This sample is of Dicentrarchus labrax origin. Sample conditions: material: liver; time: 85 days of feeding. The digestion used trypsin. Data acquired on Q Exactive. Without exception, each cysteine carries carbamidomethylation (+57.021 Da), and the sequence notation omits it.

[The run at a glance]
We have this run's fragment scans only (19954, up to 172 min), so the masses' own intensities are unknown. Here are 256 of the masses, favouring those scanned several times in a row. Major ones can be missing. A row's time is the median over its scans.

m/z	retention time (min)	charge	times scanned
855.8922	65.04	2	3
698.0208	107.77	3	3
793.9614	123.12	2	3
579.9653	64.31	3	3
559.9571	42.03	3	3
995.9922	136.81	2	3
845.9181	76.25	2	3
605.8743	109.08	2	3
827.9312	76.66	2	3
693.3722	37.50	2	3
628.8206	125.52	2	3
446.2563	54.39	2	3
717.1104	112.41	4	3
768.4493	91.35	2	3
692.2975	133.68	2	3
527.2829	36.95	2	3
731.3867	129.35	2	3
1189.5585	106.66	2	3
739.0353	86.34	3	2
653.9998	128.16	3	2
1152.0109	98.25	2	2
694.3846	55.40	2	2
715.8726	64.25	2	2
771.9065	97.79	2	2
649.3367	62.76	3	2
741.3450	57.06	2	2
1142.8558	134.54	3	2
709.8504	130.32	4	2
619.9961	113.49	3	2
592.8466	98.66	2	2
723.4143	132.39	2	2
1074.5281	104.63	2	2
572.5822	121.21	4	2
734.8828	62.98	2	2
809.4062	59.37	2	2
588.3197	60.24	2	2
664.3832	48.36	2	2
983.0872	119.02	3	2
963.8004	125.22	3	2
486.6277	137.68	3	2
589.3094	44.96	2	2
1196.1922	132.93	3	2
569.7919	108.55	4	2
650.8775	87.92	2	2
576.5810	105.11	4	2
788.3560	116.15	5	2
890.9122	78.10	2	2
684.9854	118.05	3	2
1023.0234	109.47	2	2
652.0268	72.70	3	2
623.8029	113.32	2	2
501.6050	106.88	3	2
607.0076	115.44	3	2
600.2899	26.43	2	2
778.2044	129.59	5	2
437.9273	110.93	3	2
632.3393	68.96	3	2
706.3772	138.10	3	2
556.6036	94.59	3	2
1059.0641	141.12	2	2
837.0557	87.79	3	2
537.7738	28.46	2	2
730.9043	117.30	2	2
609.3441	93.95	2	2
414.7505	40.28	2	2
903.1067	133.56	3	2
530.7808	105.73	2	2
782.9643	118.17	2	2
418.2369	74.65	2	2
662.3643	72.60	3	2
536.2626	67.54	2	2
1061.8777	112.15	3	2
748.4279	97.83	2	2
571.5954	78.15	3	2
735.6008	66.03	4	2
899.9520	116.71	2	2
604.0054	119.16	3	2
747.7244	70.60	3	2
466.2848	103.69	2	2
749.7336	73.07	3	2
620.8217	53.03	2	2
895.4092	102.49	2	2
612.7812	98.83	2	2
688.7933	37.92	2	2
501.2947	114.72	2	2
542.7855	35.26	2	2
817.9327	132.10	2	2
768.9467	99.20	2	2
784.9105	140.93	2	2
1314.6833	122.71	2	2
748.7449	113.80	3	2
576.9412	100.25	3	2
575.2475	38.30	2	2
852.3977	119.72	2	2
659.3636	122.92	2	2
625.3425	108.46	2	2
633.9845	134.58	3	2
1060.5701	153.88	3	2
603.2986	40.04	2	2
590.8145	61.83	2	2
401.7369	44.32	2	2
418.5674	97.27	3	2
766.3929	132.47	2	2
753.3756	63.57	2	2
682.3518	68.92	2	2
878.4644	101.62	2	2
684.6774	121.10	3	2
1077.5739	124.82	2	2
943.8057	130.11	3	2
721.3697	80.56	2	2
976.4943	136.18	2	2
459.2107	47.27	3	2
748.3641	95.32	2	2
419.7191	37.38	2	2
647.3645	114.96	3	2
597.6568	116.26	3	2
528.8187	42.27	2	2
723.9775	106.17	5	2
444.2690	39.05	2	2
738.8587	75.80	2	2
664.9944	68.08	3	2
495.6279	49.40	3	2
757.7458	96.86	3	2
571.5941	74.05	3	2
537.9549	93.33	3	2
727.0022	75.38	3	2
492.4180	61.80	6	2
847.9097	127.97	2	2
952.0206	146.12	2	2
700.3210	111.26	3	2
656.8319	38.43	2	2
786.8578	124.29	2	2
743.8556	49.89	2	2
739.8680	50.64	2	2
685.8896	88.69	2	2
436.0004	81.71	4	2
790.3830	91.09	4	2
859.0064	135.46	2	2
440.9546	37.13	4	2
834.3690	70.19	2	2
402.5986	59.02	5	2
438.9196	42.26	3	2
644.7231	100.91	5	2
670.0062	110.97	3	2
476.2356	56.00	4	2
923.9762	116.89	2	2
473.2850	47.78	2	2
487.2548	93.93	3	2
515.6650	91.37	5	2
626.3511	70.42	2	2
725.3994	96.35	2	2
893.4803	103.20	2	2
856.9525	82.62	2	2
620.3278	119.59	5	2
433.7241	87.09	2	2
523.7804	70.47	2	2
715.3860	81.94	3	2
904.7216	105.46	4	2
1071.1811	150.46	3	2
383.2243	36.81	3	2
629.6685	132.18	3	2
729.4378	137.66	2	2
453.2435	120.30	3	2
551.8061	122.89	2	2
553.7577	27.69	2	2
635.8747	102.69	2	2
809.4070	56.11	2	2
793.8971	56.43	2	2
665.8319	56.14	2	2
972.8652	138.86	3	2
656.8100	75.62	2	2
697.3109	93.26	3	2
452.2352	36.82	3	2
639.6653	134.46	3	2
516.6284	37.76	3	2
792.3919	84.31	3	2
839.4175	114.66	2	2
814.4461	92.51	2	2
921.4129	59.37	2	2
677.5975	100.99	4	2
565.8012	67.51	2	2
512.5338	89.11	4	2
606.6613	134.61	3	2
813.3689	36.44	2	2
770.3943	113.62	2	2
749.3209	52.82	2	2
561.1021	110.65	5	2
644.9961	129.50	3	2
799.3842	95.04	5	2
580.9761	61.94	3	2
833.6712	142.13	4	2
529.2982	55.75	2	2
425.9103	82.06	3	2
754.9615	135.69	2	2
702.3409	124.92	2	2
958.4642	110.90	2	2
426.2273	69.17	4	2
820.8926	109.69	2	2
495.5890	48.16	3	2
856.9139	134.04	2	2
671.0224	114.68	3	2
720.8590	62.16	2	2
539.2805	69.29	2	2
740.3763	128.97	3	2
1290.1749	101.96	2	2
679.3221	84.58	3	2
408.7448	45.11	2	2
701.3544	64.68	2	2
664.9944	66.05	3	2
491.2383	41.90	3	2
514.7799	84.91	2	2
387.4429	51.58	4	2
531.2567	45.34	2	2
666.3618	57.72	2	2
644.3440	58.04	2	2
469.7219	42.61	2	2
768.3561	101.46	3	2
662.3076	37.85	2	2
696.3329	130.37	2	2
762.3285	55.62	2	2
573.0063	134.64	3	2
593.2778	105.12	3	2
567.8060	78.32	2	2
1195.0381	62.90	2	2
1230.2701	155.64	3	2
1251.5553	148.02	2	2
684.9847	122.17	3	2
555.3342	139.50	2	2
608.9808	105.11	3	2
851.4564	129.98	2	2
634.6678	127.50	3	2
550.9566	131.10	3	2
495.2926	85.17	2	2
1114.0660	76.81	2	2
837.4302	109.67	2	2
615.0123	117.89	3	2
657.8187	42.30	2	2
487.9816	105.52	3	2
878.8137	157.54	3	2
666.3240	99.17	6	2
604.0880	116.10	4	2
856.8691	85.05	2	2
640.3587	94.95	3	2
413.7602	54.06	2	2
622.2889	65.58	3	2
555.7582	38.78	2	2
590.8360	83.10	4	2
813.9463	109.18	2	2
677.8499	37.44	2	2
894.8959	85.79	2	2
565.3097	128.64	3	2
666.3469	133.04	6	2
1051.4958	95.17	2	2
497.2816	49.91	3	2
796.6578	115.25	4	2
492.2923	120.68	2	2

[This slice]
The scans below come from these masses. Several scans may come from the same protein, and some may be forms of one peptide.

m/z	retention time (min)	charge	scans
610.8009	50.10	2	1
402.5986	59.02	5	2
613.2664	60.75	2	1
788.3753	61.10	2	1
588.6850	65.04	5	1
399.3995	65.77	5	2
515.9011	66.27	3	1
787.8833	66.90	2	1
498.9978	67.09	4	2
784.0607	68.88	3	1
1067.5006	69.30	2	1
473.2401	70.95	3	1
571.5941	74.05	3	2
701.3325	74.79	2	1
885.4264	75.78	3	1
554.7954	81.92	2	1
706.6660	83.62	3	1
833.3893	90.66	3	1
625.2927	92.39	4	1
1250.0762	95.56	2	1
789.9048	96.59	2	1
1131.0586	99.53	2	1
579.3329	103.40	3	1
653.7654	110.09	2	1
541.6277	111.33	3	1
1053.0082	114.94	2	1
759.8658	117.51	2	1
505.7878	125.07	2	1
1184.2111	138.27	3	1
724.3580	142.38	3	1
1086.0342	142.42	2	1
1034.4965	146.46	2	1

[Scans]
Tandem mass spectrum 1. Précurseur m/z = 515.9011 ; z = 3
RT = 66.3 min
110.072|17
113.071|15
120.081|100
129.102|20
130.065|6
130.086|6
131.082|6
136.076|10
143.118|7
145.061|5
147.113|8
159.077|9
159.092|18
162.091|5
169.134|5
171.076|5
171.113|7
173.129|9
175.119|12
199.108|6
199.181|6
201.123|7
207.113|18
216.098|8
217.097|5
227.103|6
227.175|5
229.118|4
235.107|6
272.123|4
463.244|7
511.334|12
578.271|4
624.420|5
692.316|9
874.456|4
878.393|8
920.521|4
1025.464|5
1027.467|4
What each peak is: 120.081 -> Imm-F | 129.102 -> y1-H2O | 159.092 -> Imm-W | 207.113 -> a2 | 692.316 -> y5 | 159.077 -> int SA | 878.393 -> y6 | 147.113 -> y1 | 216.098 -> int SQ | 463.244 -> y3 | 131.082 -> int SA-CO | 130.086 -> y1-NH3 | 235.107 -> b2 | 1025.464 -> y7 | 217.097 -> b2-H2O | 578.271 -> y4
Putative IDs:
#1 FSASQFWNDCRK | 99%
Source protein: long-chain-fatty-acid--CoA ligase (A0A8P4GLC7)

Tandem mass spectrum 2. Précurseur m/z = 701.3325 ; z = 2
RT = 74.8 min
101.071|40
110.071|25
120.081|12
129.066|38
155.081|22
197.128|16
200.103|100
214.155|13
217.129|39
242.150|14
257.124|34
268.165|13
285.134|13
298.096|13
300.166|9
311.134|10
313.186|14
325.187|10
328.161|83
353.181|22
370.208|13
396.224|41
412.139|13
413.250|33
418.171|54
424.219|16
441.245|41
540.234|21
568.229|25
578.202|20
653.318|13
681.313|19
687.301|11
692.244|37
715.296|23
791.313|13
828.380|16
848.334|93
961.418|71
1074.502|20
What each peak is: 200.103 -> b3 | 848.334 -> y7 | 328.161 -> b4 | 961.418 -> y8 | 418.171 -> y3 | 441.245 -> b5 | 101.071 -> a2 | 129.066 -> b2 | 692.244 -> y5 | 257.124 -> int GAQ | 413.250 -> a5 | 110.071 -> Imm-H | 1074.502 -> y9 | 578.202 -> y4 | 424.219 -> b5-NH3 | 313.186 -> int AQI | 242.150 -> int QI | 214.155 -> int QI-CO | 791.313 -> y6 | 370.208 -> int GAQI | 285.134 -> int HF | 298.096 -> int CH | 412.139 -> int NCH | 120.081 -> Imm-F | 311.134 -> b4-NH3 | 300.166 -> a4
Putative IDs:
#1 AGAQIIGVNCHFD | 99%
Source protein: Hcy-binding domain-containing protein (A0A8C4IDY6)

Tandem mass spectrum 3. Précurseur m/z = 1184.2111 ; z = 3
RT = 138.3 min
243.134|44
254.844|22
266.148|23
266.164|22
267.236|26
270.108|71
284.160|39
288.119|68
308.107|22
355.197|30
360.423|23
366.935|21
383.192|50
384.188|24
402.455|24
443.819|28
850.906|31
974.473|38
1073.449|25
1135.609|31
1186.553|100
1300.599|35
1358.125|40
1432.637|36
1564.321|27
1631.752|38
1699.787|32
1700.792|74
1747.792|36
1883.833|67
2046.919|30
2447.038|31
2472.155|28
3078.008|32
What each peak is: 1186.553 -> y9 | 270.108 -> b3-H2O | 288.119 -> b3 | 1883.833 -> y15 | 383.192 -> b4-H2O | 1358.125 -> y23++ | 1631.752 -> y13 | 974.473 -> y7 | 1300.599 -> y10 | 2046.919 -> y16 | 384.188 -> int PTAN | 308.107 -> int FC
Putative IDs:
#1 ESALQFCPTANITAYHDSIMNPDYNVEFFR | 90%
Source protein: SUMO-activating enzyme subunit 2 (uba2, A0A8C4DKP7)

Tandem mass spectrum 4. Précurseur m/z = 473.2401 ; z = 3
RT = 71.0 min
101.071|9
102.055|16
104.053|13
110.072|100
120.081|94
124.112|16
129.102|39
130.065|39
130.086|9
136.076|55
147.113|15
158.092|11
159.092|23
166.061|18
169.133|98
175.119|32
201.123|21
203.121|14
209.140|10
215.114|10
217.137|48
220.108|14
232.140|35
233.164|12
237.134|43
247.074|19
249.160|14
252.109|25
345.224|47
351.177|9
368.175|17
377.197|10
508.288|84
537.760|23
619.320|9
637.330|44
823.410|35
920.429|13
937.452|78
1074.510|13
What each peak is: 110.072 -> Imm-H | 508.288 -> y4 | 937.452 -> y7 | 136.076 -> Imm-Y | 217.137 -> a2 | 345.224 -> y3 | 637.330 -> y5 | 237.134 -> int VH | 823.410 -> y6 | 232.140 -> y2 | 175.119 -> y1 | 252.109 -> int HN | 159.092 -> Imm-W | 537.760 -> y8++ | 368.175 -> int MVH | 102.055 -> Imm-E | 104.053 -> Imm-M | 920.429 -> y7-NH3 | 1074.510 -> y8 | 158.092 -> y1-NH3 | 209.140 -> int VH-CO | 215.114 -> y2-NH3 | 351.177 -> int VHN | 619.320 -> y5-H2O
Putative IDs:
#1 LMVHNWEYLGR | 99%
Source protein: V-type proton ATPase subunit H (atp6v1h, A0A8C4I272)

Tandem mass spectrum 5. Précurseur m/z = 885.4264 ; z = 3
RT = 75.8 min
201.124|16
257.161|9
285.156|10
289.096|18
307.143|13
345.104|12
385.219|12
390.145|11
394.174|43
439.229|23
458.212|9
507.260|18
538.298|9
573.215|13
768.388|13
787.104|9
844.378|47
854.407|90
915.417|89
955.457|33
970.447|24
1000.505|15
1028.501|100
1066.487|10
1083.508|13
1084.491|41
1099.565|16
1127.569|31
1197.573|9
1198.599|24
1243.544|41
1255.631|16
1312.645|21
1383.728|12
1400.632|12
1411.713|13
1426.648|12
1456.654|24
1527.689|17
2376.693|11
What each peak is: 1028.501 -> b10 | 854.407 -> y7 | 915.417 -> b9 | 844.378 -> b8 | 394.174 -> y3 | 1243.544 -> y10 | 955.457 -> y8 | 1127.569 -> b11 | 1198.599 -> b12 | 1456.654 -> y13 | 439.229 -> b4-NH3 | 1312.645 -> b14 | 507.260 -> y4 | 289.096 -> int CQ | 1527.689 -> y14 | 1255.631 -> b13 | 201.124 -> int LS | 1000.505 -> a10 | 1411.713 -> b15 | 1083.508 -> y9 | 307.143 -> y2 | 1383.728 -> a15 | 385.219 -> b3 | 390.145 -> int CQT | 1066.487 -> y9-NH3 | 285.156 -> int VAGG | 458.212 -> b9++
Putative IDs:
#1 REVASEGDALVAGGVCQTPSYLSCK | 99%
Source protein: Hcy-binding domain-containing protein (A0A8C4IDY6)

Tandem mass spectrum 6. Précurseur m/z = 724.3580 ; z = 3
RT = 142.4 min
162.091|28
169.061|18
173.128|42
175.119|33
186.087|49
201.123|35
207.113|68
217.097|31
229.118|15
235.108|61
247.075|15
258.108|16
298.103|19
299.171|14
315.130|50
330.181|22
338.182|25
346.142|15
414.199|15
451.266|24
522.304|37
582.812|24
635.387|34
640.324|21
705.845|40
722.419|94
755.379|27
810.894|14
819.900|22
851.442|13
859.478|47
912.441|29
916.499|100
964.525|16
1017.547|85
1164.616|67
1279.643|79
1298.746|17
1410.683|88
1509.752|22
What each peak is: 916.499 -> y8 | 722.419 -> y6 | 1410.683 -> y12 | 1017.547 -> y9 | 1279.643 -> y11 | 207.113 -> a2 | 1164.616 -> y10 | 235.108 -> b2 | 315.130 -> int GQE | 186.087 -> int GQ | 859.478 -> y7 | 173.128 -> int SL-CO | 705.845 -> y12++ | 522.304 -> y4 | 201.123 -> int SL | 635.387 -> y5 | 175.119 -> y1 | 217.097 -> b2-H2O | 912.441 -> y16++ | 755.379 -> y13++ | 338.182 -> y2 | 451.266 -> y3 | 582.812 -> y10++ | 1509.752 -> y13 | 330.181 -> b3-H2O | 819.900 -> y14++ | 640.324 -> y11++ | 258.108 -> int QE | 414.199 -> int GQEV | 346.142 -> int VMD | 247.075 -> int MD | 229.118 -> int EV | 810.894 -> y14-H2O++ | 299.171 -> int LGQ
Putative IDs:
#1 FSLGQEVMDFTGHSLALYR | 99%
Source protein: Rab GDP dissociation inhibitor (A0A8C4NUK5)

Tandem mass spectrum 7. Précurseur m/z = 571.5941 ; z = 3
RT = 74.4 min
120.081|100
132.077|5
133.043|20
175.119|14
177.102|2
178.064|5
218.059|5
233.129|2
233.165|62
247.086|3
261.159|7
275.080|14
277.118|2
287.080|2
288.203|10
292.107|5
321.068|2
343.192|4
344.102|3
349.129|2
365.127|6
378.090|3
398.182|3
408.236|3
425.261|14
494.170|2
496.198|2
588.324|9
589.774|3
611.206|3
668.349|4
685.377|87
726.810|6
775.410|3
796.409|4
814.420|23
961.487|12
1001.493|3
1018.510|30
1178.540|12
What each peak is: 120.081 -> Imm-F | 685.377 -> y5 | 233.165 -> a2 | 1018.510 -> y8 | 814.420 -> y6 | 133.043 -> Imm-C(cam) | 425.261 -> y3 | 175.119 -> y1 | 275.080 -> int GGC | 961.487 -> y7 | 1178.540 -> y9 | 288.203 -> y2 | 588.324 -> y4 | 261.159 -> b2 | 365.127 -> int CGF | 726.810 -> y12++ | 218.059 -> int GC | 668.349 -> y5-NH3 | 796.409 -> y6-H2O | 343.192 -> y5++ | 398.182 -> int PYH | 408.236 -> y3-NH3 | 378.090 -> int GCC | 589.774 -> y9++ | 321.068 -> int CC | 277.118 -> int FE | 494.170 -> int CGFE
Putative IDs:
#1 FIGGCCGFEPYHIR | 99%
Source protein: Hcy-binding domain-containing protein (A0A8C4IDY6)

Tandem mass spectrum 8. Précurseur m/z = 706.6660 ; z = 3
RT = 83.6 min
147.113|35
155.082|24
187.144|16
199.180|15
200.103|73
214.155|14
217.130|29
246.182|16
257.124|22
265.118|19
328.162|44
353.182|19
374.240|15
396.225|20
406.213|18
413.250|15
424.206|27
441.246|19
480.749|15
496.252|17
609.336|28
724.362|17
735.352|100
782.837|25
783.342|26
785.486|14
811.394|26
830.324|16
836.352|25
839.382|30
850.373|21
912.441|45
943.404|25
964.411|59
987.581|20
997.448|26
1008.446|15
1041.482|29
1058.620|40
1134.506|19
Against scan 2, the neutral mass is about 716.33 Da heavier. The peaks in common include that scan's b3, b4 and b5. Moved by the same mass: scan 2's y3 to 1134.506 (y9 here).
What each peak is: 735.352 -> y6 | 200.103 -> b3 | 328.162 -> b4 | 147.113 -> y1 | 839.382 -> y14++ | 783.342 -> y13++ iso1 | 997.448 -> y8 | 782.837 -> y13++ | 257.124 -> int GAQ | 850.373 -> y7 | 441.246 -> b5 | 1134.506 -> y9 | 406.213 -> y3 | 246.182 -> y2 | 413.250 -> a5
Putative IDs:
#1 AGAQIIGVNCHFDPMTCVK | 99%
Source protein: Hcy-binding domain-containing protein (A0A8C4IDY6)

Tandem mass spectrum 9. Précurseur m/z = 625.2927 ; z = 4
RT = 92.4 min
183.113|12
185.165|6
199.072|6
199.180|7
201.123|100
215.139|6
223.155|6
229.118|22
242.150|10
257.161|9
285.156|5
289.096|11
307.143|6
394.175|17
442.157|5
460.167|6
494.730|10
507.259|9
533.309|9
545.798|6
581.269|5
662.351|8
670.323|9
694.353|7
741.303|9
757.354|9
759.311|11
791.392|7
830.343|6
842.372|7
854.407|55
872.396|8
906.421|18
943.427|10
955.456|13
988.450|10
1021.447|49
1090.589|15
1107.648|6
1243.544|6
Compared with scan 5, the neutral mass is about 156.12 Da lighter. Recurring here: that scan's y2, y3, y4, y7, y8 and y10. Moved by the same mass: scan 5's b9 to 759.311 (b8 here), b10 to 872.396 (b9 here).
What each peak is: 201.123 -> a2 | 854.407 -> y7 | 229.118 -> b2 | 394.175 -> y3 | 955.456 -> y8 | 289.096 -> int CQ | 759.311 -> b8 | 507.259 -> y4 | 670.323 -> y5 | 757.354 -> y6 | 741.303 -> b8-H2O | 872.396 -> b9 | 307.143 -> y2 | 1243.544 -> y10 | 285.156 -> int VAGG
Putative IDs:
#1 EVASEGDALVAGGVCQTPSYLSCK | 90%
Source protein: Hcy-binding domain-containing protein (A0A8C4IDY6)

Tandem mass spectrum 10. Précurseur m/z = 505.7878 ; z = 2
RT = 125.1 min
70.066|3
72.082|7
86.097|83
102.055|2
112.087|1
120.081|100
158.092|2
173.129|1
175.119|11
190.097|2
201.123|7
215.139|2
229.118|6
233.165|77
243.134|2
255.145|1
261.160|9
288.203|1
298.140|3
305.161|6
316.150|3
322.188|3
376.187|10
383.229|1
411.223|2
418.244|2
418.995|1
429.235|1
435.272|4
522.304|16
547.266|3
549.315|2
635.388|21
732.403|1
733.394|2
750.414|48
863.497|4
What each peak is: 120.081 -> Imm-F | 86.097 -> Imm-L/I | 233.165 -> a2 | 750.414 -> y6 | 635.388 -> y5 | 522.304 -> y4 | 175.119 -> y1 | 376.187 -> b3 | 261.160 -> b2 | 201.123 -> int LS | 229.118 -> int ID | 305.161 -> y2-NH3 | 435.272 -> y3 | 863.497 -> y7 | 298.140 -> int DLS-H2O | 316.150 -> int DLS | 322.188 -> y2 | 158.092 -> y1-NH3 | 418.244 -> y3-NH3 | 733.394 -> y6-NH3 | 173.129 -> int LS-CO | 732.403 -> y6-H2O | 429.235 -> int IDLS | 112.087 -> Imm-R-NH3
Putative IDs:
#1 FIDLSLFR | 99%
Source protein: Major facilitator superfamily (MFS) profile domain-containing protein (slc16a7, A0A8C4GUE1)

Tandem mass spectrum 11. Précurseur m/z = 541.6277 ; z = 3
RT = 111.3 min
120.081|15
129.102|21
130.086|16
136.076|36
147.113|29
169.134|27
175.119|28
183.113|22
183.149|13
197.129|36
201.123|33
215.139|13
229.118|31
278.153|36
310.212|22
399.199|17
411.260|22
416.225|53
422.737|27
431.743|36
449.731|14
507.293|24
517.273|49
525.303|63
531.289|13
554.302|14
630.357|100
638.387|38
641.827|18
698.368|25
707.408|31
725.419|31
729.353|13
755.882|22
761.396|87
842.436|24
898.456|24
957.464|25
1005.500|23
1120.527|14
What each peak is: -
Putative IDs: not identified

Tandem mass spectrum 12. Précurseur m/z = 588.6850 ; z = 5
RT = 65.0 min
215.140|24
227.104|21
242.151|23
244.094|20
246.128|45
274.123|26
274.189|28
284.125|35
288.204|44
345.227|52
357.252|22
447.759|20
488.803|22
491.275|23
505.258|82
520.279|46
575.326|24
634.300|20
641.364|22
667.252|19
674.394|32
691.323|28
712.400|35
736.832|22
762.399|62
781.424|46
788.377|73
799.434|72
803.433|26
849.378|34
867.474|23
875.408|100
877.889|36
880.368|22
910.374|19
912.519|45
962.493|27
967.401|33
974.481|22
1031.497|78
What each peak is: 875.408 -> y8 | 505.258 -> y4 | 1031.497 -> y10 | 788.377 -> y7 | 799.434 -> b9 | 345.227 -> y3 | 781.424 -> b9-H2O | 912.519 -> b10 | 246.128 -> int LC-CO | 877.889 -> y17++ | 284.125 -> int GPE | 712.400 -> b8 | 849.378 -> y16++ | 691.323 -> y6 | 274.189 -> y2 | 274.123 -> int LC | 242.151 -> int VAA | 641.364 -> b7 | 974.481 -> y9 | 227.104 -> int PE | 634.300 -> y5 | 447.759 -> b10-H2O++ | 667.252 -> int PEGDMH
Putative IDs:
#1 TSGKPVAASLCIGPEGDMHGVSPGECAVR | 99%
Source protein: Hcy-binding domain-containing protein (A0A8C4IDY6)

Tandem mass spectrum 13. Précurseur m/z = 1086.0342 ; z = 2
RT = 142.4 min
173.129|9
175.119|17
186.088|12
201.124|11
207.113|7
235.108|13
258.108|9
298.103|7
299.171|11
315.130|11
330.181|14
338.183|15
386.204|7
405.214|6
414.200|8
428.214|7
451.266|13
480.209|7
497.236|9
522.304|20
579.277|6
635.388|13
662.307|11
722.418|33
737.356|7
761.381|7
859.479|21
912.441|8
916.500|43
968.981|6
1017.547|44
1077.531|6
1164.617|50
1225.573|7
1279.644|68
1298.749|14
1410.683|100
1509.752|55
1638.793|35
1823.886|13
The same neutral mass as scan 6, at another charge and at about the same time. Recurring here: scan 6's y7, y8, y9, y10, y11, y12, y13 and y16++.
What each peak is: 1410.683 -> y12 | 1279.644 -> y11 | 1509.752 -> y13 | 1164.617 -> y10 | 1017.547 -> y9 | 916.500 -> y8 | 1638.793 -> y14 | 722.418 -> y6 | 859.479 -> y7 | 522.304 -> y4 | 175.119 -> y1 | 338.183 -> y2 | 330.181 -> b3-H2O | 635.388 -> y5 | 235.108 -> b2 | 451.266 -> y3 | 1823.886 -> y16 | 186.088 -> int GQ | 201.124 -> int SL | 299.171 -> int LGQ | 315.130 -> int GQE | 173.129 -> int SL-CO | 258.108 -> int QE | 414.200 -> int GQEV | 912.441 -> y16++ | 386.204 -> int SLGQ | 761.381 -> b7 | 207.113 -> a2 | 428.214 -> int LGQE | 968.981 -> y17++ | 405.214 -> b4
Putative IDs:
#1 FSLGQEVMDFTGHSLALYR | 99%
Source protein: Rab GDP dissociation inhibitor (A0A8C4NUK5)

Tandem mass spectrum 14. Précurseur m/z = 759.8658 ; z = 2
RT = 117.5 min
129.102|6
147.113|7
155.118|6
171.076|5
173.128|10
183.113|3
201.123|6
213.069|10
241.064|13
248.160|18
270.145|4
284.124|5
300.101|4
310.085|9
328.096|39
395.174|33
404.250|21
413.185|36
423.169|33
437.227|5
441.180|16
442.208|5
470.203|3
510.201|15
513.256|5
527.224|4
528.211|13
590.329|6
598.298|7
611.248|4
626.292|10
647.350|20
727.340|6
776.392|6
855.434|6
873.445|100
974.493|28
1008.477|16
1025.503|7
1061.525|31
What each peak is: 873.445 -> y8 | 1061.525 -> y10 | 974.493 -> y9 | 404.250 -> y4 | 647.350 -> y6 | 248.160 -> y2 | 626.292 -> int PEGWGV | 173.128 -> int SL-CO | 147.113 -> y1 | 129.102 -> y1-H2O | 201.123 -> int SL | 590.329 -> y5 | 776.392 -> y7 | 855.434 -> y8-H2O | 437.227 -> y8++ | 284.124 -> int PEG | 527.224 -> b5-H2O | 183.113 -> int SL-H2O | 470.203 -> int PEGW
Putative IDs:
#1 CPSLSTPEGWGVTK | 99%
Source protein: Hcy-binding domain-containing protein (A0A8C4IDY6)

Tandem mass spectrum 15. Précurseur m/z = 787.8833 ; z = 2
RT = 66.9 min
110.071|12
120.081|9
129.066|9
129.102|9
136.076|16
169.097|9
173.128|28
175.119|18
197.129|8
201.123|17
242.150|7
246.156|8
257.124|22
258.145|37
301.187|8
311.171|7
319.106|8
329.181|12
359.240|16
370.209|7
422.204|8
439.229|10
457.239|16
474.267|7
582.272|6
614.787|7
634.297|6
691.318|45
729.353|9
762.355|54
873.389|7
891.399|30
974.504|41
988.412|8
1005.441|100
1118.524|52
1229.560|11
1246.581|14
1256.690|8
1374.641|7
What each peak is: 1005.441 -> y9 | 762.355 -> y7 | 1118.524 -> y10 | 691.318 -> y6 | 258.145 -> b3 | 891.399 -> y8 | 173.128 -> a2 | 257.124 -> int GAQ | 175.119 -> y1 | 201.123 -> b2 | 457.239 -> b5 | 359.240 -> y3 | 1246.581 -> y11 | 329.181 -> b4 | 1229.560 -> y11-NH3 | 439.229 -> b5-H2O | 129.066 -> int GA | 988.412 -> y9-NH3 | 301.187 -> a4 | 246.156 -> y2 | 311.171 -> b4-H2O | 1374.641 -> y13 | 474.267 -> y4 | 873.389 -> y8-H2O | 242.150 -> int QI | 614.787 -> y11-H2O++ | 370.209 -> int GAQI | 634.297 -> y5
Putative IDs:
#1 LSGAQINEAGCDLAR | 99%
Source protein: Hcy-binding domain-containing protein (A0A8C4IDY6)

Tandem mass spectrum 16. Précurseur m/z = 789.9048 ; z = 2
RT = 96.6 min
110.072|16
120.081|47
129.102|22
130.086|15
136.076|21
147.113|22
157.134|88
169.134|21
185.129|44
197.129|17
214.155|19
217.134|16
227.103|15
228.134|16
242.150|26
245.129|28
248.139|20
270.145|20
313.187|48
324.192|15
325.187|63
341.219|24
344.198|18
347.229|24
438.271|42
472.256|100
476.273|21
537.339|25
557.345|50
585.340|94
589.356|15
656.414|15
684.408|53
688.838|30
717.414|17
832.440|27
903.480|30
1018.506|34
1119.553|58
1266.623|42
What each peak is: 157.134 -> a2 | 1119.553 -> y10 | 313.187 -> b3 | 120.081 -> Imm-F | 185.129 -> b2 | 1266.623 -> y11 | 1018.506 -> y9 | 903.480 -> y8 | 688.838 -> y12-H2O++ | 832.440 -> y7 | 242.150 -> int IQ | 347.229 -> y3 | 129.102 -> y1-H2O | 147.113 -> y1 | 476.273 -> y4 | 214.155 -> int IQ-CO | 717.414 -> y6 | 589.356 -> y5 | 130.086 -> y1-NH3
Putative IDs:
#1 AIQFTDADQLESLK | 99%
Source protein: COP9 signalosome complex subunit 4 (A0A8C4HVW4)

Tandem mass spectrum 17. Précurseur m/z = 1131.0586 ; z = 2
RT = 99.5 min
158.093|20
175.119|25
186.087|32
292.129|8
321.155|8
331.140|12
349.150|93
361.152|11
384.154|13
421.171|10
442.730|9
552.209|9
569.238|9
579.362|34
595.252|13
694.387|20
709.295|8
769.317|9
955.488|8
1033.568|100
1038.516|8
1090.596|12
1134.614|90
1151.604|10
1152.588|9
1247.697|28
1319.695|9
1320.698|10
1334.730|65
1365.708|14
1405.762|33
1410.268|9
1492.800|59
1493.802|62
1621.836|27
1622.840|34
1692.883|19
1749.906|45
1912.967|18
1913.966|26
What each peak is: 1033.568 -> y8 | 349.150 -> b3 | 1134.614 -> y9 | 1334.730 -> y11 | 1493.802 -> y13 iso1 | 1492.800 -> y13 | 1749.906 -> y16 | 1622.840 -> y14 iso1 | 579.362 -> y4 | 1405.762 -> y12 | 186.087 -> b2 | 1247.697 -> y10 | 1621.836 -> y14 | 1913.966 -> y17 iso1 | 175.119 -> y1 | 694.387 -> y5 | 158.093 -> a2 | 1692.883 -> y15 | 1912.967 -> y17 | 384.154 -> int YYG | 331.140 -> b3-H2O | 421.171 -> int YGAE | 769.317 -> b7 | 569.238 -> b5 | 552.209 -> b5-NH3 | 1038.516 -> y18++ | 292.129 -> int YGA | 321.155 -> a3
Putative IDs:
#1 NAYYGAESASITPLEDLYKR | 99%
Source protein: Rab GDP dissociation inhibitor (A0A8C4NUK5)

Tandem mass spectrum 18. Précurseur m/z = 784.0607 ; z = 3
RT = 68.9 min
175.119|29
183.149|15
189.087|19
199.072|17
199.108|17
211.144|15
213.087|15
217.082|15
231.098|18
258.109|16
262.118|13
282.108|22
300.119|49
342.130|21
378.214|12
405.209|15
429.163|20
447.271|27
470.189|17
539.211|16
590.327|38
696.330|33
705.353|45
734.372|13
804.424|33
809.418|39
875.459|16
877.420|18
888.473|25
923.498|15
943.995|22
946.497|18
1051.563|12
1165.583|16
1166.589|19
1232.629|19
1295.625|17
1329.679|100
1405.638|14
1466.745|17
What each peak is: 1329.679 -> y15 | 300.119 -> b3-H2O | 705.353 -> y7 | 590.327 -> y6 | 804.424 -> y8 | 175.119 -> y1 | 447.271 -> int PLVH | 888.473 -> y19++ | 943.995 -> y20-NH3++ | 429.163 -> b4-H2O | 189.087 -> a2 | 1232.629 -> y14 | 946.497 -> y10 | 231.098 -> int TE | 1466.745 -> y16 | 199.072 -> b2-H2O | 875.459 -> y9 | 258.109 -> int EQ | 211.144 -> int PL | 213.087 -> int TE-H2O | 217.082 -> b2 | 183.149 -> int PL-CO
Putative IDs:
#1 DTTEQPLVHPGSAAAAVDSASAVR | 90%
Source protein: Carnitine O-palmitoyltransferase 2, mitochondrial (cpt2, A0A8C4GJM7)
Further peaks fit a co-eluting peptide: SSPEDQILYQTER/2 at m/z 783.37, with 405.209 -> y3 | 696.330 -> y5 | 809.418 -> y6 | 1165.583 -> y9

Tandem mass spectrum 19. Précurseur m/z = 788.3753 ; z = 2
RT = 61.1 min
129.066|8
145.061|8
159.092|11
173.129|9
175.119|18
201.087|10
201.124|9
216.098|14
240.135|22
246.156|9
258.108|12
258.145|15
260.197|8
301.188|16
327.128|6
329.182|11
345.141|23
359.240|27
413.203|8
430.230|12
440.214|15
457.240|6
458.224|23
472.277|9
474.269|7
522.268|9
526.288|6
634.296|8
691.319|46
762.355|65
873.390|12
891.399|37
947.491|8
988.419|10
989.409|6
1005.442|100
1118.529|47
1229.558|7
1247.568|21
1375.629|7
Compared with scan 15, this peptide measures about 0.98 Da heavier. The peaks in common include scan 15's y3, y4, y5, y6, y7, y8, y9 and y10. Moved by the same mass: scan 15's b5 to 458.224, y11 to 1247.568, y13 to 1375.629.
What each peak is: 1005.442 -> y9 | 762.355 -> y7 | 1118.529 -> y10 | 691.319 -> y6 | 891.399 -> y8 | 359.240 -> y3 | 345.141 -> int SGAQ[+0.9840] | 458.224 -> b5 | 240.135 -> b3-H2O | 1247.568 -> y11 | 175.119 -> y1 | 301.188 -> a4 | 258.145 -> b3 | 440.214 -> b5-H2O | 216.098 -> int SGA | 258.108 -> int GAQ[+0.9840] | 430.230 -> a5 | 873.390 -> y8-H2O | 329.182 -> b4 | 988.419 -> y9-NH3 | 201.087 -> int AQ[+0.9840] | 246.156 -> y2 | 201.124 -> b2 | 173.129 -> a2 | 145.061 -> int SG | 634.296 -> y5 | 129.066 -> int GA | 1375.629 -> y13 | 474.269 -> y4 | 1229.558 -> y11-H2O | 457.240 -> y4-NH3
Putative IDs:
#1 LSGAQ[+0.9840]INEAGCDLAR | 99%
Source protein: Hcy-binding domain-containing protein (A0A8C4IDY6)

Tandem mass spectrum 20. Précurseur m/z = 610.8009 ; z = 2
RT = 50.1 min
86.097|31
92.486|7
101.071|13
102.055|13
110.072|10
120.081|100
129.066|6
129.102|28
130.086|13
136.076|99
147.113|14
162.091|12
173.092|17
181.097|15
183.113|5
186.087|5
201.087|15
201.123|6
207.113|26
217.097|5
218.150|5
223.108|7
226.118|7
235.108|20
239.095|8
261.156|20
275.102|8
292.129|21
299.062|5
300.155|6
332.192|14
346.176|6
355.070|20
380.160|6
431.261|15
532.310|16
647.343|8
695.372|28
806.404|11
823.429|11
What each peak is: 120.081 -> Imm-F | 136.076 -> Imm-Y | 129.102 -> y1-H2O | 695.372 -> y6 | 207.113 -> a2 | 292.129 -> int YQ | 261.156 -> y2 | 235.108 -> b2 | 532.310 -> y5 | 431.261 -> y4 | 332.192 -> y3 | 147.113 -> y1 | 130.086 -> y1-NH3 | 101.071 -> Imm-Q | 806.404 -> y7-NH3 | 823.429 -> y7 | 380.160 -> b3-H2O | 201.123 -> int TV | 217.097 -> b2-H2O | 186.087 -> int AN | 183.113 -> int TV-H2O
Putative IDs:
#1 FSYQYTVANK | 99%
Source protein: Endoplasmic reticulum-Golgi intermediate compartment protein (ergic1, A0A8C4H008)

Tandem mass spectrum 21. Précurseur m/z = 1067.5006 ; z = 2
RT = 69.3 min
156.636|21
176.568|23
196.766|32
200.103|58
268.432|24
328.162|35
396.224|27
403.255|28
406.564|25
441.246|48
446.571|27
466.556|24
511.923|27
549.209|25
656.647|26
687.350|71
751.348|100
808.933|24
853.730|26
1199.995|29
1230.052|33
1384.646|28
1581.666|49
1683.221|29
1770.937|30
Against scan 8, the neutral mass is about 16.01 Da heavier. Recurring here: that scan's b3, b4 and b5. Shifted by that mass: scan 8's y6 to 751.348.
What each peak is: 751.348 -> y6 | 687.350 -> y6-CH4SO | 200.103 -> b3 | 441.246 -> b5 | 328.162 -> b4
Putative IDs:
#1 AGAQIIGVNCHFDPM[+15.9949]TCVK | 60%
Source protein: Hcy-binding domain-containing protein (A0A8C4IDY6), if the peptide is right

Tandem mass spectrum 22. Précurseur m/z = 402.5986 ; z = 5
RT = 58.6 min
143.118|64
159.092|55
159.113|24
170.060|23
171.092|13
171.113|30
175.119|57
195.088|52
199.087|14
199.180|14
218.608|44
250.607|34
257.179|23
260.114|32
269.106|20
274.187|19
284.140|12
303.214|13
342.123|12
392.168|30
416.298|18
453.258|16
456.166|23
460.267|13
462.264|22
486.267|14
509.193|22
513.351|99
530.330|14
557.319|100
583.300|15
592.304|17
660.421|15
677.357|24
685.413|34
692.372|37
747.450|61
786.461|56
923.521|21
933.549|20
What each peak is: 557.319 -> y4 | 143.118 -> int GL-CO | 175.119 -> y1 | 786.461 -> y6 | 159.092 -> Imm-W | 195.088 -> b2 | 685.413 -> y5 | 171.113 -> int GL | 677.357 -> y11++ | 462.264 -> y7++ | 923.521 -> y7 | 269.106 -> int MH | 274.187 -> y2 | 592.304 -> y9++ | 453.258 -> y7-H2O++ | 583.300 -> y9-H2O++ | 460.267 -> y3 | 342.123 -> b3 | 284.140 -> int PW
Putative IDs:
#1 HGM[+15.9949]WGAGLEMHTKPWVR | 99%
Source protein: Hcy-binding domain-containing protein (A0A8C4IDY6)
Further peaks fit a co-eluting peptide: IIKPCNHVLSVSFPIKR/5 at m/z 402.44, with 303.214 -> y2 | 416.298 -> y3 | 513.351 -> y4 | 660.421 -> y5 | 747.450 -> y6 | 933.549 -> y8

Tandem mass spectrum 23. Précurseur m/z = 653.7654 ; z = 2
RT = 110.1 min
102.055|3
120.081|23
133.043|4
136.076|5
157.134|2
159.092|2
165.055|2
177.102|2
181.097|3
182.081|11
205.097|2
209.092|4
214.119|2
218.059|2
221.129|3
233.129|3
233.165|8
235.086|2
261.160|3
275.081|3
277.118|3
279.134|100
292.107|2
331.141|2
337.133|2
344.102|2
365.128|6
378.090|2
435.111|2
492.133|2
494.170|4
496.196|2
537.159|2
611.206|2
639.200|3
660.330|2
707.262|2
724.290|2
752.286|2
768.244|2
Relative to scan 7, the neutral mass is about 406.24 Da lighter. Recurring here: scan 7's b2. Shifted by that mass: that scan's y4 to 182.081 (y1 here), y5 to 279.134 (y2 here).
What each peak is: 279.134 -> y2 | 120.081 -> Imm-F | 182.081 -> y1 | 233.165 -> a2 | 365.128 -> int CGF | 136.076 -> Imm-Y | 133.043 -> Imm-C(cam) | 494.170 -> int CGFE | 275.081 -> int GGC | 102.055 -> Imm-E | 277.118 -> int FE | 261.160 -> b2 | 752.286 -> b7 | 378.090 -> int GCC | 218.059 -> int GC | 177.102 -> int GF-CO | 435.111 -> int GGCC | 205.097 -> int GF | 724.290 -> a7
Putative IDs:
#1 FIGGCCGFEPY | 55%
Source protein: Hcy-binding domain-containing protein (A0A8C4IDY6), if the peptide is right

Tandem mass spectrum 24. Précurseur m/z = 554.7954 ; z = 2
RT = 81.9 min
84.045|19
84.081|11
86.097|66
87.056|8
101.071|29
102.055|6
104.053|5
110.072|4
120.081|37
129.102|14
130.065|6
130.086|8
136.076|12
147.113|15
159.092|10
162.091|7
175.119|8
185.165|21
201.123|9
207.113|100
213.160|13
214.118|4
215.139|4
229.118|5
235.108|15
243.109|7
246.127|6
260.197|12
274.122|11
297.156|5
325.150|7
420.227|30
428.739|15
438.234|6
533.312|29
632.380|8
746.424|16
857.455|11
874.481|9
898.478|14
What each peak is: 207.113 -> a2 | 86.097 -> Imm-L/I | 120.081 -> Imm-F | 420.227 -> y3 | 101.071 -> Imm-Q | 533.312 -> y4 | 185.165 -> int VL-CO | 84.045 -> Imm-Q-NH3 | 746.424 -> y6 | 147.113 -> y1 | 235.108 -> b2 | 129.102 -> y1-H2O | 213.160 -> int VL | 260.197 -> y2 | 857.455 -> y7-NH3 | 84.081 -> Imm-K-NH3 | 274.122 -> int LC | 874.481 -> y7 | 632.380 -> y5 | 87.056 -> Imm-N | 130.086 -> y1-NH3 | 243.109 -> int QN | 246.127 -> int LC-CO | 214.118 -> int NV
Putative IDs:
#1 SFQNVLCLK | 99%
Source protein: Somatostatin receptor type 2 (LOC127373474, A0A8C4FB72)

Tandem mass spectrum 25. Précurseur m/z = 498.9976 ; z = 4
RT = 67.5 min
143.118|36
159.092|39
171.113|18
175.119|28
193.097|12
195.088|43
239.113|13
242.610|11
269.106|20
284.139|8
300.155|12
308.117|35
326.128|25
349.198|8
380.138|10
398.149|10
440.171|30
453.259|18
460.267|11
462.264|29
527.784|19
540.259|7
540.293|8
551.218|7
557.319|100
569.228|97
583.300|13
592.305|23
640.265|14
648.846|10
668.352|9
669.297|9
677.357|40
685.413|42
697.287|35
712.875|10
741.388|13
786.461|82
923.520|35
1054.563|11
Compared with scan 22, the neutral mass is about 16.00 Da lighter. Shared peaks include that scan's y3, y4, y5, y6, y7, y7++, y9++ and y11++. Moved by the same mass: that scan's b3 to 326.128.
What each peak is: 557.319 -> y4 | 569.228 -> b5 | 786.461 -> y6 | 195.088 -> b2 | 685.413 -> y5 | 677.357 -> y11++ | 159.092 -> Imm-W | 143.118 -> int GL-CO | 923.520 -> y7 | 697.287 -> b7 | 308.117 -> b3-H2O | 462.264 -> y7++ | 175.119 -> y1 | 326.128 -> b3 | 592.305 -> y9++ | 269.106 -> int MH | 527.784 -> y8++ | 453.259 -> y7-H2O++ | 171.113 -> int GL | 640.265 -> b6 | 741.388 -> y13++ | 239.113 -> int HT | 583.300 -> y9-H2O++ | 300.155 -> int GLE | 1054.563 -> y8 | 460.267 -> y3 | 712.875 -> y12++ | 398.149 -> int EMH | 380.138 -> int EMH-H2O | 648.846 -> y10++ | 668.352 -> y11-H2O++ | 284.139 -> int PW | 540.293 -> y4-NH3 | 551.218 -> b5-H2O
Putative IDs:
#1 HGMWGAGLEMHTKPWVR | 99%
Source protein: Hcy-binding domain-containing protein (A0A8C4IDY6)

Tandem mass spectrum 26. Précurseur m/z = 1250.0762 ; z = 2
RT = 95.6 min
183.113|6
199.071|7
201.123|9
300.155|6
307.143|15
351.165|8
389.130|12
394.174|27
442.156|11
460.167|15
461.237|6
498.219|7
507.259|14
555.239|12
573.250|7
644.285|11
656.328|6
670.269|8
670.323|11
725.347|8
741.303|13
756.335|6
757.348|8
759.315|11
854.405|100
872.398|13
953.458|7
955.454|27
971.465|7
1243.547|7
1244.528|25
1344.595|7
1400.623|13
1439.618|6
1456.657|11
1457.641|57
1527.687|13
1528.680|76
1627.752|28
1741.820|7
Compared with scan 9, the neutral mass is about 1.00 Da heavier. The peaks in common include that scan's b9, y2, y3, y4, y5, y6, y7 and y8. Shifted by that mass: that scan's y10 to 1244.528.
What each peak is: 854.405 -> y7 | 1528.680 -> y14 | 1457.641 -> y13 | 1627.752 -> y15 | 955.454 -> y8 | 394.174 -> y3 | 1244.528 -> y10 | 307.143 -> y2 | 507.259 -> y4 | 741.303 -> b8-H2O | 1400.623 -> y12 | 872.398 -> b9 | 389.130 -> int SEGD | 555.239 -> b6-H2O | 759.315 -> b8 | 670.323 -> y5 | 201.123 -> a2 | 670.269 -> b7-H2O | 757.348 -> y6 | 498.219 -> b5-H2O | 953.458 -> b10-H2O | 573.250 -> b6 | 971.465 -> b10 | 461.237 -> int PSYL | 1439.618 -> y13-H2O | 300.155 -> b3 | 756.335 -> y14-NH3++
Putative IDs:
#1 EVASEGDALVAGGVCQ[+0.9840]TPSYLSCK | 98%
Source protein: Hcy-binding domain-containing protein (A0A8C4IDY6)

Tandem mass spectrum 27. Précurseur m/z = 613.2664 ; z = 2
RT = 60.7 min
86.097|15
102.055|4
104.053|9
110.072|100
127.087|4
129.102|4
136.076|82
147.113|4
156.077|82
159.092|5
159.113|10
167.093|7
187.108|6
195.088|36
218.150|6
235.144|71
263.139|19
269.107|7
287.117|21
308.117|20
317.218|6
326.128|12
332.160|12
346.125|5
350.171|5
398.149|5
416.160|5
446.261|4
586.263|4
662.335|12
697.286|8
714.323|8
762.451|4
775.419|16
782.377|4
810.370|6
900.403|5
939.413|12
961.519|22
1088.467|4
Against scan 25, the neutral mass is about 767.44 Da lighter. Shared peaks include scan 25's b2, b3 and b7. Moved by the same mass: that scan's y7 to 156.077 (y1 here), y8 to 287.117 (y2 here).
What each peak is: 110.072 -> Imm-H | 156.077 -> y1 | 195.088 -> b2 | 287.117 -> y2 | 308.117 -> b3-H2O | 86.097 -> Imm-L/I | 939.413 -> b9 | 326.128 -> b3 | 104.053 -> Imm-M | 714.323 -> y7 | 697.286 -> b7 | 269.107 -> y2-H2O | 167.093 -> a2 | 810.370 -> b8 | 159.092 -> Imm-W | 416.160 -> y3 | 900.403 -> y8 | 398.149 -> y3-H2O | 782.377 -> a8 | 102.055 -> Imm-E | 586.263 -> y5 | 1088.467 -> y10
Putative IDs:
#1 HGMWGAGLEMH | 99%
Source protein: Hcy-binding domain-containing protein (A0A8C4IDY6)

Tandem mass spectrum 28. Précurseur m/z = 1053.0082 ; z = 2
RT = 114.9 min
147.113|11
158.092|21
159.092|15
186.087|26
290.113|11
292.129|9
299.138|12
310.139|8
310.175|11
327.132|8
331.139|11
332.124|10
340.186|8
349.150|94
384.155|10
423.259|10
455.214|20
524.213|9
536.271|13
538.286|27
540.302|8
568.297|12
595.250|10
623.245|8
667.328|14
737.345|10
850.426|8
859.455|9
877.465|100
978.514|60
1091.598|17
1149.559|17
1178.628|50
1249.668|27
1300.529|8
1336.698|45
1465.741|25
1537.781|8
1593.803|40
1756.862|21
Compared with scan 17, this peptide measures about 156.10 Da lighter. Recurring here: that scan's b2 and b3. Shifted by that mass: that scan's y4 to 423.259 (y3 here), y5 to 538.286 (y4 here), y8 to 877.465 (y7 here), y9 to 978.514 (y8 here), y10 to 1091.598 (y9 here).
What each peak is: 877.465 -> y7 | 349.150 -> b3 | 978.514 -> y8 | 1178.628 -> y10 | 1336.698 -> y12 | 1593.803 -> y15 | 1249.668 -> y11 | 538.286 -> y4 | 186.087 -> b2 | 1465.741 -> y13 | 1756.862 -> y16 | 158.092 -> a2 | 455.214 -> int PLED | 1091.598 -> y9 | 667.328 -> y5 | 299.138 -> int YY-CO | 568.297 -> int PLEDL | 331.139 -> b3-H2O | 310.175 -> y2 | 147.113 -> y1 | 384.155 -> int YYG | 332.124 -> b3-NH3 | 423.259 -> y3 | 859.455 -> y7-H2O | 292.129 -> int YGA | 340.186 -> int PLE | 623.245 -> b6-NH3 | 327.132 -> int YY
Putative IDs:
#1 NAYYGAESASITPLEDLYK | 99%
Source protein: Rab GDP dissociation inhibitor (A0A8C4NUK5)

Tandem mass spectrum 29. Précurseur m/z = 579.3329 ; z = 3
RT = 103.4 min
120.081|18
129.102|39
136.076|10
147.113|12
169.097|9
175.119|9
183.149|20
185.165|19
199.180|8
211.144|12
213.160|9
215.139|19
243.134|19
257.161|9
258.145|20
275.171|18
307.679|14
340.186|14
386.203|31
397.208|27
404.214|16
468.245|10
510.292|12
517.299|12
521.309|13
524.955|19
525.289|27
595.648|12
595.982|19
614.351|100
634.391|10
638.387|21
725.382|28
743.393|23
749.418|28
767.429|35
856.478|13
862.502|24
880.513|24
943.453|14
What each peak is: 614.351 -> y5 | 129.102 -> y1-H2O | 767.429 -> b7 | 386.203 -> y3-H2O | 749.418 -> b7-H2O | 725.382 -> y6-H2O | 397.208 -> int PALD | 880.513 -> b8 | 862.502 -> b8-H2O | 743.393 -> y6 | 183.149 -> int PI-CO | 258.145 -> y2-NH3 | 215.139 -> a2 | 243.134 -> b2 | 275.171 -> y2 | 404.214 -> y3 | 340.186 -> int LEP | 307.679 -> y5++ | 856.478 -> y7 | 521.309 -> b5-H2O | 147.113 -> y1 | 510.292 -> int PALDL | 211.144 -> int PI | 517.299 -> y4 | 634.391 -> b6-H2O | 468.245 -> int PIEQ | 169.097 -> int PA | 257.161 -> y2-H2O
Putative IDs:
#1 EIKPALDLLEPIEQK | 99%
Source protein: Rab GDP dissociation inhibitor (A0A8C4NUK5)

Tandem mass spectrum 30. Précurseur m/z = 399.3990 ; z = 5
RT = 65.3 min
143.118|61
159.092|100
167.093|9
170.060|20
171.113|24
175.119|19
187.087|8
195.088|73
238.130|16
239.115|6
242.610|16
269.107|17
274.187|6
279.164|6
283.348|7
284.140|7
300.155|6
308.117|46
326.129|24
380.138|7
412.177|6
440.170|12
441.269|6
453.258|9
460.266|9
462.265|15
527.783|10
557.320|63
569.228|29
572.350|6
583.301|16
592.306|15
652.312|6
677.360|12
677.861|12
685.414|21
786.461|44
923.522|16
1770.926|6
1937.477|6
Same neutral mass as scan 25, at another charge, but 2 min earlier. Recurring here: that scan's y4, y5, y6, y7, y7++, y8++, y9++ and y11++.
What each peak is: 159.092 -> Imm-W | 195.088 -> b2 | 557.320 -> y4 | 143.118 -> int GL-CO | 308.117 -> b3-H2O | 786.461 -> y6 | 569.228 -> b5 | 326.129 -> b3 | 171.113 -> int GL | 685.414 -> y5 | 175.119 -> y1 | 269.107 -> int MH | 583.301 -> y9-H2O++ | 923.522 -> y7 | 592.306 -> y9++ | 462.265 -> y7++ | 677.861 -> y11++ iso1 | 677.360 -> y11++ | 527.783 -> y8++ | 460.266 -> y3 | 453.258 -> y7-H2O++ | 167.093 -> a2 | 284.140 -> int PW | 274.187 -> y2 | 239.115 -> int HT | 300.155 -> int GLE | 279.164 -> y4++
Putative IDs:
#1 HGMWGAGLEMHTKPWVR | 99%
Source protein: Hcy-binding domain-containing protein (A0A8C4IDY6)

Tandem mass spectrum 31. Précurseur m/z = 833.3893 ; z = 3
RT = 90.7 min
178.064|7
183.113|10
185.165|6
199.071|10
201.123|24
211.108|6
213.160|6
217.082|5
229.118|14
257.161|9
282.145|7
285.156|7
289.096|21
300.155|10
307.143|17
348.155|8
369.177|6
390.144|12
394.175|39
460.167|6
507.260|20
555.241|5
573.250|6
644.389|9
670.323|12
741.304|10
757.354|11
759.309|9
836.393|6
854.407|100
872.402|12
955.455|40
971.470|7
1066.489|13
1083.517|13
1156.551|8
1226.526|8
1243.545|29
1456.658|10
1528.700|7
The same neutral mass as scan 9, in a different charge state, but 2 min earlier. The peaks in common include that scan's y2, y3, y4, y5, y6, y7, y8 and y10.
What each peak is: 854.407 -> y7 | 955.455 -> y8 | 394.175 -> y3 | 1243.545 -> y10 | 201.123 -> a2 | 289.096 -> int CQ | 507.260 -> y4 | 307.143 -> y2 | 229.118 -> b2 | 1083.517 -> y9 | 1066.489 -> y9-NH3 | 872.402 -> b9 | 670.323 -> y5 | 390.144 -> int CQT | 757.354 -> y6 | 741.304 -> b8-H2O | 199.071 -> int SE-H2O | 1456.658 -> y13 | 300.155 -> b3 | 759.309 -> b8 | 348.155 -> int PSY | 1156.551 -> b13 | 1226.526 -> y10-NH3 | 282.145 -> b3-H2O | 285.156 -> int VAGG | 971.470 -> b10 | 369.177 -> b4-H2O | 213.160 -> int LV | 573.250 -> b6 | 836.393 -> y7-H2O | 185.165 -> int LV-CO | 211.108 -> b2-H2O | 217.082 -> int SE | 555.241 -> b6-H2O
Putative IDs:
#1 EVASEGDALVAGGVCQTPSYLSCK | 99%
Source protein: Hcy-binding domain-containing protein (A0A8C4IDY6)

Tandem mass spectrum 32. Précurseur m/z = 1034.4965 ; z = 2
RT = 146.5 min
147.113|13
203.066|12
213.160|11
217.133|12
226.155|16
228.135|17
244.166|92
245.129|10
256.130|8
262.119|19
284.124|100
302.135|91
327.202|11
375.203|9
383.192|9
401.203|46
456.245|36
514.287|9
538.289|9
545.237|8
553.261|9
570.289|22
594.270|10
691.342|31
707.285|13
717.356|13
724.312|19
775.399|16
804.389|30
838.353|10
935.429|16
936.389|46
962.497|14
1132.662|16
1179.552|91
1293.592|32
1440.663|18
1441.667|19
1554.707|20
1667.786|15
What each peak is: 284.124 -> b3-H2O | 244.166 -> y2 | 302.135 -> b3 | 1179.552 -> y10 | 401.203 -> b4 | 456.245 -> y4 | 1293.592 -> y11 | 804.389 -> y7 | 570.289 -> y5 | 1554.707 -> y13 | 724.312 -> int PFMSFN | 262.119 -> int NF | 1441.667 -> y12 iso1 | 1440.663 -> y12 | 228.135 -> int LN | 775.399 -> b7 | 935.429 -> y8 | 226.155 -> y2-H2O | 1667.786 -> y14 | 717.356 -> y6 | 147.113 -> y1 | 217.133 -> int PF-CO | 203.066 -> b2 | 213.160 -> int VL | 327.202 -> int VLN | 245.129 -> int PF | 514.287 -> b5 | 383.192 -> b4-H2O | 553.261 -> y5-NH3 | 375.203 -> int LNF
Putative IDs:
#1 DSVVLNFNPFMSFNPDPK | 99%
Source protein: Carnitine O-palmitoyltransferase 2, mitochondrial (cpt2, A0A8C4GJM7)

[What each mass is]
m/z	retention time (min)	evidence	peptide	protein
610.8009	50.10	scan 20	FSYQYTVANK	ergic1
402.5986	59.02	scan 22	HGM[+15.9949]WGAGLEMHTKPWVR	Hcy-binding domain-containing protein (A0A8C4IDY6)
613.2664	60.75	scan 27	HGMWGAGLEMH	Hcy-binding domain-containing protein (A0A8C4IDY6)
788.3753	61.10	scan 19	LSGAQ[+0.9840]INEAGCDLAR	Hcy-binding domain-containing protein (A0A8C4IDY6)
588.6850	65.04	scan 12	TSGKPVAASLCIGPEGDMHGVSPGECAVR	Hcy-binding domain-containing protein (A0A8C4IDY6)
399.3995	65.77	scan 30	HGMWGAGLEMHTKPWVR	Hcy-binding domain-containing protein (A0A8C4IDY6)
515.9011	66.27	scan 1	FSASQFWNDCRK	long-chain-fatty-acid--CoA ligase (A0A8P4GLC7)
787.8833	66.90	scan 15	LSGAQINEAGCDLAR	Hcy-binding domain-containing protein (A0A8C4IDY6)
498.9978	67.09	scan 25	HGMWGAGLEMHTKPWVR	Hcy-binding domain-containing protein (A0A8C4IDY6)
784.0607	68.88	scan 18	DTTEQPLVHPGSAAAAVDSASAVR	cpt2
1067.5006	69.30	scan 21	AGAQIIGVNCHFDPM[+15.9949]TCVK (uncertain)	Hcy-binding domain-containing protein (A0A8C4IDY6), if the peptide is right
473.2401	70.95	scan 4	LMVHNWEYLGR	atp6v1h
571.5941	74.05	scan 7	FIGGCCGFEPYHIR	Hcy-binding domain-containing protein (A0A8C4IDY6)
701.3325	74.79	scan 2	AGAQIIGVNCHFD	Hcy-binding domain-containing protein (A0A8C4IDY6)
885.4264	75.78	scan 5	REVASEGDALVAGGVCQTPSYLSCK	Hcy-binding domain-containing protein (A0A8C4IDY6)
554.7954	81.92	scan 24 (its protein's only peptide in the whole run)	SFQNVLCLK	Somatostatin receptor type 2 (A0A8C4FB72) (rests on one peptide)
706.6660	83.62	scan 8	AGAQIIGVNCHFDPMTCVK	Hcy-binding domain-containing protein (A0A8C4IDY6)
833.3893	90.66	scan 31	EVASEGDALVAGGVCQTPSYLSCK	Hcy-binding domain-containing protein (A0A8C4IDY6)
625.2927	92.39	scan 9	EVASEGDALVAGGVCQTPSYLSCK	Hcy-binding domain-containing protein (A0A8C4IDY6)
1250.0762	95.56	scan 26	EVASEGDALVAGGVCQ[+0.9840]TPSYLSCK	Hcy-binding domain-containing protein (A0A8C4IDY6)
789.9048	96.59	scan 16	AIQFTDADQLESLK	COP9 signalosome complex subunit 4 (A0A8C4HVW4)
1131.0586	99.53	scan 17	NAYYGAESASITPLEDLYKR	Rab GDP dissociation inhibitor (A0A8C4NUK5)
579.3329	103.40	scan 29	EIKPALDLLEPIEQK	Rab GDP dissociation inhibitor (A0A8C4NUK5)
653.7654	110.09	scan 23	FIGGCCGFEPY (uncertain)	Hcy-binding domain-containing protein (A0A8C4IDY6), if the peptide is right
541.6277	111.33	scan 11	not assigned	-
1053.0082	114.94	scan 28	NAYYGAESASITPLEDLYK	Rab GDP dissociation inhibitor (A0A8C4NUK5)
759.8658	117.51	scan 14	CPSLSTPEGWGVTK	Hcy-binding domain-containing protein (A0A8C4IDY6)
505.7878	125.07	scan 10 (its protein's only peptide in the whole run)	FIDLSLFR	slc16a7 (rests on one peptide)
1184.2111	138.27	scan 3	ESALQFCPTANITAYHDSIMNPDYNVEFFR	uba2
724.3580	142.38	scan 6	FSLGQEVMDFTGHSLALYR	Rab GDP dissociation inhibitor (A0A8C4NUK5)
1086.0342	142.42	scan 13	FSLGQEVMDFTGHSLALYR	Rab GDP dissociation inhibitor (A0A8C4NUK5)
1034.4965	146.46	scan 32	DSVVLNFNPFMSFNPDPK	cpt2

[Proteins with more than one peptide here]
- Scans 2, 5, 7, 8, 9, 12, 14, 15, 19, 22, 25, 26, 27, 30 and 31: 10 peptides of Hcy-binding domain-containing protein (A0A8C4IDY6). These scans cover residues 87-125, 169-197, 201-219, 288-301, 321-337 and 357-370 of its 401 residues. Scans 21 and 23 may belong here too.
- Scans 6, 13, 17, 28 and 29: 4 peptides of Rab GDP dissociation inhibitor (A0A8C4NUK5). These scans cover residues 34-53, 173-191 and 363-377 of its 446 residues.
- Scans 18 and 32: 2 peptides of Carnitine O-palmitoyltransferase 2, mitochondrial (cpt2, A0A8C4GJM7). These scans cover residues 134-151 and 399-422 of its 666 residues.